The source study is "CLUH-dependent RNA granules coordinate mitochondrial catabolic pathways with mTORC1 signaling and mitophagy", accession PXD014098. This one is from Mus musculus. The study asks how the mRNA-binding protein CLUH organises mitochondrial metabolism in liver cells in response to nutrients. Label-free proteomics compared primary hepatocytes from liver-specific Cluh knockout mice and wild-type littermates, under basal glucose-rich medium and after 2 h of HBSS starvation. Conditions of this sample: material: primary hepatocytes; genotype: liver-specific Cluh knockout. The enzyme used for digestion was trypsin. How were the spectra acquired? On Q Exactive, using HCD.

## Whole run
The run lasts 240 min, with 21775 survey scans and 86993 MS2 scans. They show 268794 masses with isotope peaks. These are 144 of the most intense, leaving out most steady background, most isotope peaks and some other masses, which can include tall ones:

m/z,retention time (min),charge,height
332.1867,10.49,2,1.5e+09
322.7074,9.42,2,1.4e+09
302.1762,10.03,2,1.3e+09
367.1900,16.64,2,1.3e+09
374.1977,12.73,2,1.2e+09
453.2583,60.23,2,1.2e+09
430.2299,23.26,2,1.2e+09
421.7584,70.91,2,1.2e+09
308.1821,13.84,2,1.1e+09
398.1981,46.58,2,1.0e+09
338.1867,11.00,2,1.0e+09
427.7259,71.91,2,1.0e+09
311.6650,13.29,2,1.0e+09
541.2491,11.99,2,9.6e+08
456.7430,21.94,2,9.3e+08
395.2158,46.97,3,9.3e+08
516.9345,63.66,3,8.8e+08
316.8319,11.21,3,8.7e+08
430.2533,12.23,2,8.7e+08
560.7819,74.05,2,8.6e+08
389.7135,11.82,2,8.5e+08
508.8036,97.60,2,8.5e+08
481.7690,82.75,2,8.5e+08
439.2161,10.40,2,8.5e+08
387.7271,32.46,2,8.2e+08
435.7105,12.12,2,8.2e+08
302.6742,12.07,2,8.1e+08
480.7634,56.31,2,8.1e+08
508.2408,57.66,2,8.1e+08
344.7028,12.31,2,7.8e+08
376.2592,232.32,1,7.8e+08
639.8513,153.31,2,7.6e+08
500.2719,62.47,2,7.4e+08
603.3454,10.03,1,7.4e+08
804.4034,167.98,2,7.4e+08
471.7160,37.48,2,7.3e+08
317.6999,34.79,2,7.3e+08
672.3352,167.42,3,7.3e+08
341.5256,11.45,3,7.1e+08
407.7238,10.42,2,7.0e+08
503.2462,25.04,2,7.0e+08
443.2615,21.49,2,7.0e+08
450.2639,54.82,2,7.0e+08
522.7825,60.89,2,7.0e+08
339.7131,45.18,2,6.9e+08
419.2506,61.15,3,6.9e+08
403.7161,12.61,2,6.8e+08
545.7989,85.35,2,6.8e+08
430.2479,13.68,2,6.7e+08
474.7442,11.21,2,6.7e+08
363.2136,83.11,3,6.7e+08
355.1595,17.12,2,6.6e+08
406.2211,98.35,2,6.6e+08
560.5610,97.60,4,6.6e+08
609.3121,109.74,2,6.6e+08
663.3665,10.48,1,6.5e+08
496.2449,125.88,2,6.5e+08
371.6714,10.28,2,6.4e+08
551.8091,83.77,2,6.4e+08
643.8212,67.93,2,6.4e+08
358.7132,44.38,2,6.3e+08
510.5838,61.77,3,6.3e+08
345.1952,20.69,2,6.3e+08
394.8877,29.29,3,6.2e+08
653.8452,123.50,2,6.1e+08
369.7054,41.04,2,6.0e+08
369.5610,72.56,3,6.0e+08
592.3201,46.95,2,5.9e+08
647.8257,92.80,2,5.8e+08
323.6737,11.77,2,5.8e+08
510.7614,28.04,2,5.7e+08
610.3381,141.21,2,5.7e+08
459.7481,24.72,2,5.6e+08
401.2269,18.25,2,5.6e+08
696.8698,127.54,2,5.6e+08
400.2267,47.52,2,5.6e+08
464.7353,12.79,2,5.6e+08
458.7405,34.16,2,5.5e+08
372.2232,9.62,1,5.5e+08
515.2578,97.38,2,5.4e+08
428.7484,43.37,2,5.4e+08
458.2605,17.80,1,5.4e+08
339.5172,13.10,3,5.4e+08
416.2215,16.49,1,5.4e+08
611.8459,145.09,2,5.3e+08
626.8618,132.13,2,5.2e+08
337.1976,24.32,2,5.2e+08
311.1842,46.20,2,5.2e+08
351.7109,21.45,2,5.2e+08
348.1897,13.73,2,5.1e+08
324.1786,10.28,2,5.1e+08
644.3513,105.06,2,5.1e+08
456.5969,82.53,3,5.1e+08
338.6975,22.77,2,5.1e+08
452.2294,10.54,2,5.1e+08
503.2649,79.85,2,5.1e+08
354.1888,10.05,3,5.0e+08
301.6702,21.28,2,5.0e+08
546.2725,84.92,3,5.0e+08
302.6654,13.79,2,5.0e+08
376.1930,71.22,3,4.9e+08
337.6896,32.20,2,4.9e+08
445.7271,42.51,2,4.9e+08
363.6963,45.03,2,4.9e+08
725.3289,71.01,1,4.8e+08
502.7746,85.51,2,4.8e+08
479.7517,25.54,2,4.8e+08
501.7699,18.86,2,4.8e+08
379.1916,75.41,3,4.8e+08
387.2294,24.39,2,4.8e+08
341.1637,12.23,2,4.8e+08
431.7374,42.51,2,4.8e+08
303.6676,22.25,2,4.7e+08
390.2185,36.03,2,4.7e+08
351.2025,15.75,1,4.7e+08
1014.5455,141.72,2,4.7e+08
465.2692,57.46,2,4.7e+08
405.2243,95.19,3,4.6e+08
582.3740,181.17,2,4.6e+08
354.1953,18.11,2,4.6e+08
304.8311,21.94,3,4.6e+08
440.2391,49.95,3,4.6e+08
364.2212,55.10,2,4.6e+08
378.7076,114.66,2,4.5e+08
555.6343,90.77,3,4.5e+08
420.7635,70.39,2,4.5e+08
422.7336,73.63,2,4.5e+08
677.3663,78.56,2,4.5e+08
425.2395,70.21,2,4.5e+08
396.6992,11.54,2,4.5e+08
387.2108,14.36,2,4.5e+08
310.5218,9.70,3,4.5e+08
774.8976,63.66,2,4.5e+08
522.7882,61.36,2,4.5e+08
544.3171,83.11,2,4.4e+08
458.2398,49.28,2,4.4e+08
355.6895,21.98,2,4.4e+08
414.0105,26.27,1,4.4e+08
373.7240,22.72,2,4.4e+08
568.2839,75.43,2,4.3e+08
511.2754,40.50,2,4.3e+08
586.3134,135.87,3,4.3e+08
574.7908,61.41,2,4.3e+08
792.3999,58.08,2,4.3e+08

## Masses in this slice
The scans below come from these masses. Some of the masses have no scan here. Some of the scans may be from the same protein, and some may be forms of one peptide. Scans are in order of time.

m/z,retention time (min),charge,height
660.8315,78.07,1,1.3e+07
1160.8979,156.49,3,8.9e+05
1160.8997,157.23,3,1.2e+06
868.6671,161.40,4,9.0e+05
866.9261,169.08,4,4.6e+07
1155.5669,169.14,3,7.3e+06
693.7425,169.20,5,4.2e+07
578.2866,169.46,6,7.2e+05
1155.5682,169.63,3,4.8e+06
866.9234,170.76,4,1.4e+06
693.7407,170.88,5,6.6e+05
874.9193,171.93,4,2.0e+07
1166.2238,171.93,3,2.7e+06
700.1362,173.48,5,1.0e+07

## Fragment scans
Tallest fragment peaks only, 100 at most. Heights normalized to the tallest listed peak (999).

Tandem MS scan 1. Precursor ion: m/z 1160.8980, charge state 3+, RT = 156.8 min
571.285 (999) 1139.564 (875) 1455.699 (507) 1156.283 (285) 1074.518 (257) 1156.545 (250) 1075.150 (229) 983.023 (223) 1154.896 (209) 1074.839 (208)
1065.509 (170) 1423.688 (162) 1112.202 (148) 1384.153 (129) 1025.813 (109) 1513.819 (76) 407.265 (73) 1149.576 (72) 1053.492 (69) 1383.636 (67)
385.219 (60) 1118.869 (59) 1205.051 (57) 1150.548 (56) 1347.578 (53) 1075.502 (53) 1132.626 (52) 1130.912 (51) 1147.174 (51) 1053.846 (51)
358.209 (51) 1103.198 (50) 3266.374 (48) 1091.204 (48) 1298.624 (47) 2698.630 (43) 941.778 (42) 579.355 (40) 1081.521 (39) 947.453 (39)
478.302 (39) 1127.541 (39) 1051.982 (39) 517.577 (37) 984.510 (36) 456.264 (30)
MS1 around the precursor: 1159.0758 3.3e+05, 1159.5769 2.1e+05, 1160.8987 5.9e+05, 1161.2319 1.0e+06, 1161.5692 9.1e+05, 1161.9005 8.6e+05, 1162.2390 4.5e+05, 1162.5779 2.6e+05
Plausible peptides: {"LRDADPILRC(+57.02)EM(+15.99)ASTGEVAC(+57.02)FGEGIHTAFLK": "weak, 60%", "anything else": "weak, 40%"}
Assignments: 385.219 b3, 407.265 y3, 478.302 y4, 571.285 b5, 579.355 y5, 1139.564 parent-64^3, 1154.896 parent-18^3, 1205.051 b21^2, 1455.699 y26^2

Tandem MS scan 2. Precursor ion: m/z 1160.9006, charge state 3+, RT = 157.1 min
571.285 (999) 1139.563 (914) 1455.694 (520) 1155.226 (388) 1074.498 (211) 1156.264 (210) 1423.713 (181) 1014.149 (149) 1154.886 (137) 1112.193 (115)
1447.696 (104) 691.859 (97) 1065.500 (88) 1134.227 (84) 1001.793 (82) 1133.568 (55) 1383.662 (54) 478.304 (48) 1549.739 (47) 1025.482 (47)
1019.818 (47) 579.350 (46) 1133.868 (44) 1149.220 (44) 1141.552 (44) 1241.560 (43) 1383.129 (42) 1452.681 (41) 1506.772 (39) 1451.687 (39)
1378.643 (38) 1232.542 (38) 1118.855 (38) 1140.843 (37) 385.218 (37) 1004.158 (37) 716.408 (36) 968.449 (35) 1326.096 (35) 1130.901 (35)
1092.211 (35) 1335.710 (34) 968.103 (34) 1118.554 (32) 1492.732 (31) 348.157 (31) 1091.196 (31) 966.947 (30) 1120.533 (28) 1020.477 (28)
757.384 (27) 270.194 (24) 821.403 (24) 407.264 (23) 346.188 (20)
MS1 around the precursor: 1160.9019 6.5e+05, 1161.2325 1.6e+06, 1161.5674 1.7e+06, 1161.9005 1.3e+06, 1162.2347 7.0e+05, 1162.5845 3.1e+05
Plausible peptides: {"LRDADPILRC(+57.02)EM(+15.99)ASTGEVAC(+57.02)FGEGIHTAFLK": "weak, 60%", "anything else": "weak, 40%"}
Assignments: 270.194 b2, 385.218 b3, 407.264 y3, 478.304 y4, 571.285 b5, 579.350 y5, 716.408 y6, 1139.563 parent-64^3, 1154.886 parent-18^3, 1155.226 parent-17^3, 1383.129 b25^2, 1451.687 b26^2, 1455.694 y26^2

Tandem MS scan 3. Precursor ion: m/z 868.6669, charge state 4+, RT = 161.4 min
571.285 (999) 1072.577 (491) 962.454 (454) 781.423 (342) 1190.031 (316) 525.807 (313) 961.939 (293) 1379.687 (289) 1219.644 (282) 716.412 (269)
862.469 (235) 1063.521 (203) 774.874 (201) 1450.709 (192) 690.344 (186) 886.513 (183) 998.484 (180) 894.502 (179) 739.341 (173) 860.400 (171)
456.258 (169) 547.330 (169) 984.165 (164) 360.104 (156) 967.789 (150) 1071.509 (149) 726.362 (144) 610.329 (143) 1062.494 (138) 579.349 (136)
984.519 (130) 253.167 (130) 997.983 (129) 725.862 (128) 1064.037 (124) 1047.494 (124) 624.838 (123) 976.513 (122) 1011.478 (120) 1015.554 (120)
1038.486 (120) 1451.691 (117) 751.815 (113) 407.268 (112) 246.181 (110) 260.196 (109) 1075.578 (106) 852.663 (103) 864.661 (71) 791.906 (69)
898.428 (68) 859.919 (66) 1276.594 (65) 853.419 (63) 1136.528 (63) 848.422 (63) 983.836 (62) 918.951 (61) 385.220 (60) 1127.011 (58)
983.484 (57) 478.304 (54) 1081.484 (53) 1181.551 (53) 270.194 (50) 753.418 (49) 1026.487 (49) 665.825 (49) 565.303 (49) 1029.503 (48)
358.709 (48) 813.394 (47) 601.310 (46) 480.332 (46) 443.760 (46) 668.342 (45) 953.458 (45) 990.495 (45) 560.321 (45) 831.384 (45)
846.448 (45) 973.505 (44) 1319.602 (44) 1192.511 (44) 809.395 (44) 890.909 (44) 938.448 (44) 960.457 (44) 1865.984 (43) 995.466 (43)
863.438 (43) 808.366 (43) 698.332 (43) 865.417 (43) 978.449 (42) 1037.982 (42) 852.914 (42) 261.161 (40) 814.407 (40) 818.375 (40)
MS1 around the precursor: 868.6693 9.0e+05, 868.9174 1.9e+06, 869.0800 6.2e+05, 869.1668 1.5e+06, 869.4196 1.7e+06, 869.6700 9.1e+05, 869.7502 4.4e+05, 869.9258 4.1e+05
Plausible peptides: {"LRDADPILRC(+47.98)EM(+15.99)ASTGEVAC(+57.02)FGEGIHTAFLK": "strong, 90%"}
Assignments: 253.167 b2-17, 260.196 y2, 261.161 internal FL, 270.194 b2, 358.709 y6^2, 385.220 b3, 407.268 y3, 443.760 y8^2, 456.258 b4, 478.304 y4, 480.332 internal PILR, 525.807 b9^2, 571.285 b5, 579.349 y5, 601.310 b10^2, 610.329 y11^2, 665.825 b11^2, 668.342 b6, 690.344 y12^2, 698.332 b19^3, 716.412 y6, 725.862 y13^2, 726.362 y13^2 13C, 739.341 b12^2, 774.874 b13^2, 781.423 b7, 818.375 b14^2, 852.663 parent-64^4, 852.914 parent-64^4 13C, 859.919 y16-17^2, 860.400 b15-17^2, 886.513 y8, 894.502 b8, 918.951 y17^2, 953.458 y18-18^2, 961.939 b17^2, 962.454 y18^2, 967.789 y26^3, 997.983 y19^2, 998.484 y19^2 13C, 1011.478 b18^2, 1015.554 y9, 1037.982 b19-18^2, 1038.486 b19-17^2, 1062.494 y20-18^2, 1071.509 y20^2, 1072.577 y10, 1127.011 b20^2, 1219.644 y11, 1379.687 y12, 1450.709 y13

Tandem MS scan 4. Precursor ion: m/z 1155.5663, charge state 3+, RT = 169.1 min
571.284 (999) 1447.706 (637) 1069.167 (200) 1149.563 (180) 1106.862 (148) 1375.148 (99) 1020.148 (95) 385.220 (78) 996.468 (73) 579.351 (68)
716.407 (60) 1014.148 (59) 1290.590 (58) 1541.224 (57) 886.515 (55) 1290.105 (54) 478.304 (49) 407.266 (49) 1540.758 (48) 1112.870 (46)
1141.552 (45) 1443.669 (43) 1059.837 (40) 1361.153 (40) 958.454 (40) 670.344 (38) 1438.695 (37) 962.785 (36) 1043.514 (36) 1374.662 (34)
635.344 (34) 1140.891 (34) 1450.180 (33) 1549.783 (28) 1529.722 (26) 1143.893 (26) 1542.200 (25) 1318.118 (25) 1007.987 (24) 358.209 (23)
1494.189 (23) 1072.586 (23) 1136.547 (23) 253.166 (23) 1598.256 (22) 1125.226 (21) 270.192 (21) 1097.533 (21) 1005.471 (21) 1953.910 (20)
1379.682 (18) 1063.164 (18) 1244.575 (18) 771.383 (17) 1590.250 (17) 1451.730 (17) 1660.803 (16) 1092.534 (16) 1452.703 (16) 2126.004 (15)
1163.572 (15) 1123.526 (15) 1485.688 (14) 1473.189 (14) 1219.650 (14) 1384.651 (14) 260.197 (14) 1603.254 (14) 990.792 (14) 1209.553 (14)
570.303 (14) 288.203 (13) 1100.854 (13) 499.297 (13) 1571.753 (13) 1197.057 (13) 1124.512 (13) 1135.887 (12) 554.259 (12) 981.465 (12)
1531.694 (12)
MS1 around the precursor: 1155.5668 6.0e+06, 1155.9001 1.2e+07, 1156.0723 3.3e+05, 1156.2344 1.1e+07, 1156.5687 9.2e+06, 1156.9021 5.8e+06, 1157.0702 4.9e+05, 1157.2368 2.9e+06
Relative to scan 3, this peptide measures about 6.96 Da lighter. The peaks in common include that scan's y3, y4, y5, y6, y8, y10, y11 and y12. Shifted by that mass, divided by the ion's charge: scan 3's b13^2 to 771.383, b17^2 to 958.454, b18^2 to 1007.987, b20^2 to 1123.526.
Plausible peptides: {"LRDADPILRC(+57.02)EMASTGEVAC(+57.02)FGEGIHTAFLK": "very strong, 99%"}
Assignments: 253.166 b2-17, 260.197 y2, 270.192 b2, 385.220 b3, 407.266 y3, 478.304 y4, 554.259 b5-17, 571.284 b5, 579.351 y5, 670.344 b11^2, 716.407 y6, 771.383 b13^2, 886.515 y8, 958.454 b17^2, 1007.987 b18^2, 1043.514 b19^2, 1072.586 y10, 1123.526 b20^2, 1149.563 parent-18^3, 1197.057 b21^2, 1219.650 y11, 1290.105 b23^2, 1375.148 b25^2, 1379.682 y12, 1438.695 y26-18^2, 1443.669 b26^2, 1447.706 y26^2, 1452.703 b12-18, 1485.688 b27-17^2, 1494.189 b27^2, 1529.722 b28^2, 1549.783 y14, 1598.256 y29^2, 1603.254 b29^2, 1660.803 y15-18, 2126.004 y20

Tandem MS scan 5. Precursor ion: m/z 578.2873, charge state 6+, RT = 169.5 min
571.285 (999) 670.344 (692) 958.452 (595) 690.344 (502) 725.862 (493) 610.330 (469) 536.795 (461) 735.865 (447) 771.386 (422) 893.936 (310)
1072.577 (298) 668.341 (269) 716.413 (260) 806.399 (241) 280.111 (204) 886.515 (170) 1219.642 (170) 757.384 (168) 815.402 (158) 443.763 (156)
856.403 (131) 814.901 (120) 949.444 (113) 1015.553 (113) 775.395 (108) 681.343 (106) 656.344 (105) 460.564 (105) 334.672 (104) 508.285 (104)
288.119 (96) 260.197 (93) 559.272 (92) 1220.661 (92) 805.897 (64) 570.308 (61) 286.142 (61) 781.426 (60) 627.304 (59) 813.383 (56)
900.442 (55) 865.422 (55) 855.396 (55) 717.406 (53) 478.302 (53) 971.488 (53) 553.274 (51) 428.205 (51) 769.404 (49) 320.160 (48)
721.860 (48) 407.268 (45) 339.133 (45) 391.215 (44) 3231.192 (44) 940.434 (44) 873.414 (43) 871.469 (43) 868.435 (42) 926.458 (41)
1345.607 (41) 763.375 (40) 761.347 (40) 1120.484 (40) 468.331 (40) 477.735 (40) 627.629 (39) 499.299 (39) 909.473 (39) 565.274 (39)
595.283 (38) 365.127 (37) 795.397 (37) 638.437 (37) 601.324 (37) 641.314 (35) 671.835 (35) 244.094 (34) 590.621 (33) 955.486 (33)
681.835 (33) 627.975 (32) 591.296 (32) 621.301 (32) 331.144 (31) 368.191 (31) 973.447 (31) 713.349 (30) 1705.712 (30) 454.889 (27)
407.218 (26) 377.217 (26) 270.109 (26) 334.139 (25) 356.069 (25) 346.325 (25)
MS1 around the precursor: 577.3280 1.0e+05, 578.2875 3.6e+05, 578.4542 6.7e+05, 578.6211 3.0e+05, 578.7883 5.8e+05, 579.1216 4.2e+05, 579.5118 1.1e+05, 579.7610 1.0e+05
The same neutral mass as scan 4, at another charge and at about the same time. Recurring here: scan 4's b17^2, y2, y3, y4, y6, y8, y10 and y11.
Plausible peptides: {"LRDADPILRC(+57.02)EMASTGEVAC(+57.02)FGEGIHTAFLK": "very strong, 99%"}
Assignments: 244.094 internal GEG, 260.197 y2, 270.109 internal TGE-18, 286.142 b5^2, 288.119 internal TGE, 320.160 internal TAF, 331.144 internal VAC(+57.02), 334.139 internal FGE, 334.672 b6^2, 365.127 internal C(+57.02)FG, 368.191 b3-17, 391.215 b7^2, 407.218 y11^3, 407.268 y3, 443.763 y8^2, 460.564 y12^3, 478.302 y4, 508.285 y9^2, 536.795 y10^2, 553.274 b5-18, 571.285 b5, 601.324 y11-18^2, 610.330 y11^2, 668.341 b6, 670.344 b11^2, 681.343 y12-18^2, 681.835 y12-17^2, 690.344 y12^2, 716.413 y6, 725.862 y13^2, 735.865 b12^2, 769.404 internal PILRC(+57.02)E, 771.386 b13^2, 775.395 y14^2, 781.426 b7, 805.897 b14-18^2, 806.399 b14-17^2, 814.901 b14^2, 815.402 b14^2 13C, 856.403 b15-18^2, 865.422 b15^2, 868.435 y16^2, 886.515 y8, 893.936 b16^2, 949.444 b17-18^2, 958.452 b17^2, 1015.553 y9, 1072.577 y10, 1219.642 y11

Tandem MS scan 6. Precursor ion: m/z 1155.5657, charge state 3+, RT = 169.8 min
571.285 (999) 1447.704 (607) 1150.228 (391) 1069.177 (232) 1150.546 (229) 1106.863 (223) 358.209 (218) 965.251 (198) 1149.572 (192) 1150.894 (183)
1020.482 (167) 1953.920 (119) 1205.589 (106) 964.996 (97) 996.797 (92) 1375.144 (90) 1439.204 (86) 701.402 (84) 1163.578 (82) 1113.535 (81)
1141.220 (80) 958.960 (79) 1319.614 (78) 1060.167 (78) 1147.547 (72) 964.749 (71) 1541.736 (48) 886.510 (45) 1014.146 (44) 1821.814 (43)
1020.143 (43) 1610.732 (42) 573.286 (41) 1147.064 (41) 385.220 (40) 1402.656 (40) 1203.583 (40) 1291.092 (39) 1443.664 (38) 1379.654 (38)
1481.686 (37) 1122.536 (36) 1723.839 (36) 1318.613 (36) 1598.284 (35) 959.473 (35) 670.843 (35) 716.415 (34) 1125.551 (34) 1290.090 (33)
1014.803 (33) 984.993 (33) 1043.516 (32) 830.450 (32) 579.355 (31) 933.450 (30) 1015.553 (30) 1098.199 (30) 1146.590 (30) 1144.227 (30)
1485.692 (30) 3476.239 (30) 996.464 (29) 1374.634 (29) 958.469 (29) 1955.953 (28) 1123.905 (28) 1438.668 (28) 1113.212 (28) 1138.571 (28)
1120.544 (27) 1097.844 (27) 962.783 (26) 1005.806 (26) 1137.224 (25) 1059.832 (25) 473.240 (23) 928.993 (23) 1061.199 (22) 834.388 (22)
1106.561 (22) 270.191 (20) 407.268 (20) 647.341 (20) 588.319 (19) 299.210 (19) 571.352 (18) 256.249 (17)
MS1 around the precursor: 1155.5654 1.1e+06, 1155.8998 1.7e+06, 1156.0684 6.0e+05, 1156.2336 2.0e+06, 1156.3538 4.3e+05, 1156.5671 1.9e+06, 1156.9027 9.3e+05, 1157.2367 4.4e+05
The same precursor as scan 4. Shared peaks include scan 4's b25^2, b26^2, y3, y5, y6, y8, y12 and y26^2.
Plausible peptides: {"LRDADPILRC(+57.02)EMASTGEVAC(+57.02)FGEGIHTAFLK": "strong, 90%"}
Assignments: 270.191 b2, 385.220 b3, 407.268 y3, 571.285 b5, 579.355 y5, 716.415 y6, 886.510 y8, 958.469 b17^2, 1015.553 y9, 1043.516 b19^2, 1149.572 parent-18^3, 1290.090 b23^2, 1318.613 b24^2, 1375.144 b25^2, 1379.654 y12, 1439.204 y26-17^2, 1443.664 b26^2, 1447.704 y26^2, 1485.692 b27-17^2, 1541.736 b13

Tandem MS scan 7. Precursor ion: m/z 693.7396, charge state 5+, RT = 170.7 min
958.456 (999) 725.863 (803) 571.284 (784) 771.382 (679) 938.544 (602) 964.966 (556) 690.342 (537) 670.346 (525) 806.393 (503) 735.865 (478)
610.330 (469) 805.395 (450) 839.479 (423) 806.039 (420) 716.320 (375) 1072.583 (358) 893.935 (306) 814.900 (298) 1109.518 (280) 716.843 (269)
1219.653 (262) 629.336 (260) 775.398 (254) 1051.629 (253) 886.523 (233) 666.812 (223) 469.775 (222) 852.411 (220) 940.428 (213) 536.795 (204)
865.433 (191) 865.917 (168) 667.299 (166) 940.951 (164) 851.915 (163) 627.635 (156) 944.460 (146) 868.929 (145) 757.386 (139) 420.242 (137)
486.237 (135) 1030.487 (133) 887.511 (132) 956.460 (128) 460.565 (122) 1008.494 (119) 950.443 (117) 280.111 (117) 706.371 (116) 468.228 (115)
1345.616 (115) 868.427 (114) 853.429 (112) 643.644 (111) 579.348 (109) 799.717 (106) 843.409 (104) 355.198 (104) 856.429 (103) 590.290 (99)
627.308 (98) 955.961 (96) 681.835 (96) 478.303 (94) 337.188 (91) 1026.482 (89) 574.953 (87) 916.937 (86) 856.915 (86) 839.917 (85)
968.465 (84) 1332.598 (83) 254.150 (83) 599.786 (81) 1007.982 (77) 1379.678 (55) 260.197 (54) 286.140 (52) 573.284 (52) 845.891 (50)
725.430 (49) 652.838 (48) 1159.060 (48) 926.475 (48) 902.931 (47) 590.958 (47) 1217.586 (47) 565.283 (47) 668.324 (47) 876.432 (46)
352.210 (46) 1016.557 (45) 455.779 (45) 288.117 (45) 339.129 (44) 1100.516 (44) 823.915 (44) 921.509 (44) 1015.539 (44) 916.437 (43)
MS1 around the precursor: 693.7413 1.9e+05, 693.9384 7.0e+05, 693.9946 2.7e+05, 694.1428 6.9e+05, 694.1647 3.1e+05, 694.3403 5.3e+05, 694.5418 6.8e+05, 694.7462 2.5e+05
Same neutral mass as scan 6, in a different charge state. The peaks in common include that scan's b5, b17^2, y5, y8 and y12.
Plausible peptides: {"LRDADPILRC(+57.02)EMASTGEVAC(+57.02)FGEGIHTAFLK": "very strong, 99%"}
Assignments: 260.197 y2, 286.140 internal GEV, 288.117 internal TGE, 460.565 y12^3, 478.303 y4, 536.795 y10^2, 571.284 b5, 579.348 y5, 610.330 y11^2, 670.346 b11^2, 681.835 y12-17^2, 690.342 y12^2, 725.863 y13^2, 735.865 b12^2, 771.382 b13^2, 775.398 y14^2, 806.393 b14-17^2, 814.900 b14^2, 839.917 y15^2, 856.915 b15-17^2, 865.433 b15^2, 868.427 y16^2, 868.929 y16^2 13C, 886.523 y8, 893.935 b16^2, 958.456 b17^2, 1007.982 b18^2, 1072.583 y10, 1219.653 y11, 1379.678 y12

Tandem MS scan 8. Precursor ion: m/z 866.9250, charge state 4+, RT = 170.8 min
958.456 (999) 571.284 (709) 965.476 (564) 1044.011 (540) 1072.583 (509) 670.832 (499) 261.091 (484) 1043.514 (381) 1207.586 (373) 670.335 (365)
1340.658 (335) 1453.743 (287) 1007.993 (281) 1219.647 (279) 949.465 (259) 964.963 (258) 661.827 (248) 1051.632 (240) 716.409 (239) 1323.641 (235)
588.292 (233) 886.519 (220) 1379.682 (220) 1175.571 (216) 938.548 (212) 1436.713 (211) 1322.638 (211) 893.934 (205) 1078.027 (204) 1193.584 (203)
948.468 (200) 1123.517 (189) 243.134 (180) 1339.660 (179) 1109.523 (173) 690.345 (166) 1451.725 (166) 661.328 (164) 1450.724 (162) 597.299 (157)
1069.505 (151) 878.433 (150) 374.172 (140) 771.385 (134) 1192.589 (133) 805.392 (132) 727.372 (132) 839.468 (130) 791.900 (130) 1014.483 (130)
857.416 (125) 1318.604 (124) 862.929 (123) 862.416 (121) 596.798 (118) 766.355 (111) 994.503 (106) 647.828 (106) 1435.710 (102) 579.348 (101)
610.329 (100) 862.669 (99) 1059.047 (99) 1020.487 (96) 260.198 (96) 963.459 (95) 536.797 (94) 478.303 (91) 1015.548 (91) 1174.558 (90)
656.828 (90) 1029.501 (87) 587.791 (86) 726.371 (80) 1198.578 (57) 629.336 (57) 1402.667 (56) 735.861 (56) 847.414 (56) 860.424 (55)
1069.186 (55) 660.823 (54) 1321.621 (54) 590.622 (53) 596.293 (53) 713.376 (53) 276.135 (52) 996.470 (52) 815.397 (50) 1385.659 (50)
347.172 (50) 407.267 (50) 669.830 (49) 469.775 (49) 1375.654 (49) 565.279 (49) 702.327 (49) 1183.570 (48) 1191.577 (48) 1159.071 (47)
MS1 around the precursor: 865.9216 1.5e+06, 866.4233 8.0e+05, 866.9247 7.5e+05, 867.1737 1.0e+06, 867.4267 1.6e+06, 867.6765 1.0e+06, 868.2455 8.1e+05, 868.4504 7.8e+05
Same neutral mass as scan 6, in a different charge state. Recurring here: scan 6's b19^2, b24^2, y3, y5, y6, y8, y9 and y12.
Plausible peptides: {"LRDADPILRC(+57.02)EMASTGEVAC(+57.02)FGEGIHTAFLK": "very strong, 99%"}
Assignments: 260.198 y2, 261.091 internal EM, 407.267 y3, 478.303 y4, 536.797 y10^2, 571.284 b5, 579.348 y5, 596.293 b16^3, 610.329 y11^2, 661.827 b11-17^2, 690.345 y12^2, 716.409 y6, 735.861 b12^2, 771.385 b13^2, 862.416 parent-18^4, 862.669 parent-17^4, 886.519 y8, 893.934 b16^2, 958.456 b17^2, 965.476 y26^3, 996.470 b27^3, 1007.993 b18^2, 1015.548 y9, 1043.514 b19^2, 1044.011 b19^2 13C, 1072.583 y10, 1123.517 b20^2, 1219.647 y11, 1318.604 b24^2, 1379.682 y12, 1450.724 y13, 1451.725 y13 13C

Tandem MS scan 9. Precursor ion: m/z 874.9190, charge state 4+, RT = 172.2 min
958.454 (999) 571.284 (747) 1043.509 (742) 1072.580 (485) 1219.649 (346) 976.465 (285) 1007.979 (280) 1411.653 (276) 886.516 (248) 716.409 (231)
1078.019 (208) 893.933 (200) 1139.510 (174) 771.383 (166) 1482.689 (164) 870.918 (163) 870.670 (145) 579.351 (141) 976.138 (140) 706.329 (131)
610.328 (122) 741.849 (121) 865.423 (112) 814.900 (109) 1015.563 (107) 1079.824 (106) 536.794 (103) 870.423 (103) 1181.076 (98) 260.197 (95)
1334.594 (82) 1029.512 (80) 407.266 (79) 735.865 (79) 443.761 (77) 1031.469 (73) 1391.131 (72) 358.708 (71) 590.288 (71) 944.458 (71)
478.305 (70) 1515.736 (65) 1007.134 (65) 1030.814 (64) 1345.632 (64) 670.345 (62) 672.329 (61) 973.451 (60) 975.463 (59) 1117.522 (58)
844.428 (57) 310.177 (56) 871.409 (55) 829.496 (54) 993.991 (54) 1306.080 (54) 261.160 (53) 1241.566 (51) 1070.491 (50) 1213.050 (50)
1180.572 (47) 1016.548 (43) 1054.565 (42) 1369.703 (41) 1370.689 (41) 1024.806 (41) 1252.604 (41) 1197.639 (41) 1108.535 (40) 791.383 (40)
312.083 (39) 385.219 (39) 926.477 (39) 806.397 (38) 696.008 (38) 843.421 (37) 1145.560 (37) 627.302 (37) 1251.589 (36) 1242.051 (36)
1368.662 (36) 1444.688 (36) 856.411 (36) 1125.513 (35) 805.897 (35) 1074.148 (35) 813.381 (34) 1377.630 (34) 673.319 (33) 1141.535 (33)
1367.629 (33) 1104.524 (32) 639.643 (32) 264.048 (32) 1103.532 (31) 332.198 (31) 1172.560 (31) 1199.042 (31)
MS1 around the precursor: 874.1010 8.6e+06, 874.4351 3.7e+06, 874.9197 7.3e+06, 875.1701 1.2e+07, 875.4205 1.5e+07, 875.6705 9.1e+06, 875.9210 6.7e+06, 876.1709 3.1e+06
Plausible peptides: no reliable match

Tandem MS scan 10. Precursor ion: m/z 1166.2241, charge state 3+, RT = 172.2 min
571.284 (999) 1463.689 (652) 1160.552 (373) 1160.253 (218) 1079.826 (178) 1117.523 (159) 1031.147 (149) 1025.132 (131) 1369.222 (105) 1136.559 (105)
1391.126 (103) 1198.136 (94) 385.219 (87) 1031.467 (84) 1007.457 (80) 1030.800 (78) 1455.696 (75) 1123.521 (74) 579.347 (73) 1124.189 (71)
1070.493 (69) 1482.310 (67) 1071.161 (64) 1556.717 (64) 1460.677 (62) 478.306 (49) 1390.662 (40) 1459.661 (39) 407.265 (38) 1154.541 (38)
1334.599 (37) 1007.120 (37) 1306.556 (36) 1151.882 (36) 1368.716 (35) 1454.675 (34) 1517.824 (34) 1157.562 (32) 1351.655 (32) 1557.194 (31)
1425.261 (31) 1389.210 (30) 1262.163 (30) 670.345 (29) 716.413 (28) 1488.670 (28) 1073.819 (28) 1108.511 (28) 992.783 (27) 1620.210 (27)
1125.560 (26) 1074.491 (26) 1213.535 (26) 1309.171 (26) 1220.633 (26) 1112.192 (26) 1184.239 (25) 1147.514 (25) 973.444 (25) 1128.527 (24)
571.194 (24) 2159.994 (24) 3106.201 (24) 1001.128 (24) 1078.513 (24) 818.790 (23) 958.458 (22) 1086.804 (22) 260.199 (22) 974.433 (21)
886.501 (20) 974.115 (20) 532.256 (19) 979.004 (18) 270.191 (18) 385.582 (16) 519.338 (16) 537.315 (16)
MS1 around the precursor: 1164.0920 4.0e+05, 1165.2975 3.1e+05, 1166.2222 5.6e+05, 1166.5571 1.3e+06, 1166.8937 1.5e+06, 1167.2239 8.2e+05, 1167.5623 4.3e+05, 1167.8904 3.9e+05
Plausible peptides: unknown

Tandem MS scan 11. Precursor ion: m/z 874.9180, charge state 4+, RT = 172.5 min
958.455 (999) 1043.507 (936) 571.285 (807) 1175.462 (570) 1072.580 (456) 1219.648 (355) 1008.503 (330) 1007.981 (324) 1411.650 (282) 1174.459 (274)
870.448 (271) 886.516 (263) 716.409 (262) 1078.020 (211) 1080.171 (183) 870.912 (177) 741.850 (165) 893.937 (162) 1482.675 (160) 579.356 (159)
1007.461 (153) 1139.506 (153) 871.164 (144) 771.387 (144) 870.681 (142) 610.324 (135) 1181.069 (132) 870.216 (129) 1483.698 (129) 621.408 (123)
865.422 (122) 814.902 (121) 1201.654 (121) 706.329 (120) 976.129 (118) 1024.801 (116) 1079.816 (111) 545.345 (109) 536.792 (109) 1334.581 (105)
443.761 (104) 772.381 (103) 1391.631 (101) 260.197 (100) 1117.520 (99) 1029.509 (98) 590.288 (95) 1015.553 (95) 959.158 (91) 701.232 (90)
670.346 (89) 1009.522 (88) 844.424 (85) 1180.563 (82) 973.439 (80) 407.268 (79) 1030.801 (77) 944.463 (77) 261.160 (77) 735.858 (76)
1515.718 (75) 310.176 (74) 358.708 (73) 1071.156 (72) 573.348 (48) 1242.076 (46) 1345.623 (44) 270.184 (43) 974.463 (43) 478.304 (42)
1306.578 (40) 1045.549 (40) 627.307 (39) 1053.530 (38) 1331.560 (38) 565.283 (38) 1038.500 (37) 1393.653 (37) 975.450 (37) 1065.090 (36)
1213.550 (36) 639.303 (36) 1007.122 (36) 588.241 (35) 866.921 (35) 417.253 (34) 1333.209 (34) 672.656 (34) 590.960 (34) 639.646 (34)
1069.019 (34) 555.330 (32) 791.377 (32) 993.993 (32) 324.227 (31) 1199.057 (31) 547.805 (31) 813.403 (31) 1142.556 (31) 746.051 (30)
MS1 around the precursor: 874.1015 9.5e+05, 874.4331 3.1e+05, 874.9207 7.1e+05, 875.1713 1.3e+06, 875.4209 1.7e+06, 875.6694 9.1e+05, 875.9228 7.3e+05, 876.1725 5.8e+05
Plausible peptides: not identified

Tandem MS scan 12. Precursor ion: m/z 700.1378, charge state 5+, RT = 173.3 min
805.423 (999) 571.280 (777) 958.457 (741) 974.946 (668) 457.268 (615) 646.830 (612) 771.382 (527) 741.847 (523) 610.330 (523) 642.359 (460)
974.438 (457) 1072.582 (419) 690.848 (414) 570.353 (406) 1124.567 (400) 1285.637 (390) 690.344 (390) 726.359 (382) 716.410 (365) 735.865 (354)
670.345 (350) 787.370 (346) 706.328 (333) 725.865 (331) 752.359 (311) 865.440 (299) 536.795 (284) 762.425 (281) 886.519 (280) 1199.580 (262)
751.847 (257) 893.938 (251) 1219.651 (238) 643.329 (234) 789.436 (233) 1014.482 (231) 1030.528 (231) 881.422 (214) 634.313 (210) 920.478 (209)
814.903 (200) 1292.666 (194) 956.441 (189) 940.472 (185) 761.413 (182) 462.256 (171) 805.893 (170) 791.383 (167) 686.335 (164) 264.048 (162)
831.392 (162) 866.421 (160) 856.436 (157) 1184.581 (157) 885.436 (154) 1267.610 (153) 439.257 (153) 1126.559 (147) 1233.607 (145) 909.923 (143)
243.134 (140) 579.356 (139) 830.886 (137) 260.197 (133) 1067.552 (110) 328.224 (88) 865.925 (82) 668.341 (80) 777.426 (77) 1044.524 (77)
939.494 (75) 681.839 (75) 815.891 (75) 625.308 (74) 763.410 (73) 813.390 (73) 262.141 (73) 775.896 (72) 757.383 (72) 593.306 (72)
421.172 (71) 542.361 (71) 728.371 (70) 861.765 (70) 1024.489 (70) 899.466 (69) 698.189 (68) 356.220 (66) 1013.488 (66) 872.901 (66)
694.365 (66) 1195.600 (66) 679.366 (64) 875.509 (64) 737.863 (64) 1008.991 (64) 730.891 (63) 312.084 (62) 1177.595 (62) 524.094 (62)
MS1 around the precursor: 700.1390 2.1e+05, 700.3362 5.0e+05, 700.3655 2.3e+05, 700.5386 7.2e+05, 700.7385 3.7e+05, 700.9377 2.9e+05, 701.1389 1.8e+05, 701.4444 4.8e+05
Plausible peptides: not identified

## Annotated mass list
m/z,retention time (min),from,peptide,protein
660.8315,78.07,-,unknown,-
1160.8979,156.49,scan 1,LRDADPILRC(+57.02)EM(+15.99)ASTGEVAC(+57.02)FGEGIHTAFLK (uncertain),"Cps1, if the peptide is right"
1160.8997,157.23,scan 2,LRDADPILRC(+57.02)EM(+15.99)ASTGEVAC(+57.02)FGEGIHTAFLK (uncertain),"Cps1, if the peptide is right"
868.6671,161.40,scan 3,LRDADPILRC(+47.98)EM(+15.99)ASTGEVAC(+57.02)FGEGIHTAFLK,Cps1
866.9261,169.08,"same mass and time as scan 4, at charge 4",LRDADPILRC(+57.02)EMASTGEVAC(+57.02)FGEGIHTAFLK,Cps1
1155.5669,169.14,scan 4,LRDADPILRC(+57.02)EMASTGEVAC(+57.02)FGEGIHTAFLK,Cps1
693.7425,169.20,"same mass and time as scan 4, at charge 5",LRDADPILRC(+57.02)EMASTGEVAC(+57.02)FGEGIHTAFLK,Cps1
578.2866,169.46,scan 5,LRDADPILRC(+57.02)EMASTGEVAC(+57.02)FGEGIHTAFLK,Cps1
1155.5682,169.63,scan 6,LRDADPILRC(+57.02)EMASTGEVAC(+57.02)FGEGIHTAFLK,Cps1
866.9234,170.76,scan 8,LRDADPILRC(+57.02)EMASTGEVAC(+57.02)FGEGIHTAFLK,Cps1
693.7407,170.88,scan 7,LRDADPILRC(+57.02)EMASTGEVAC(+57.02)FGEGIHTAFLK,Cps1
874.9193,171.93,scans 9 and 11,unknown,-
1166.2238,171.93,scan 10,unknown,-
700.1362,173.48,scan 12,unknown,-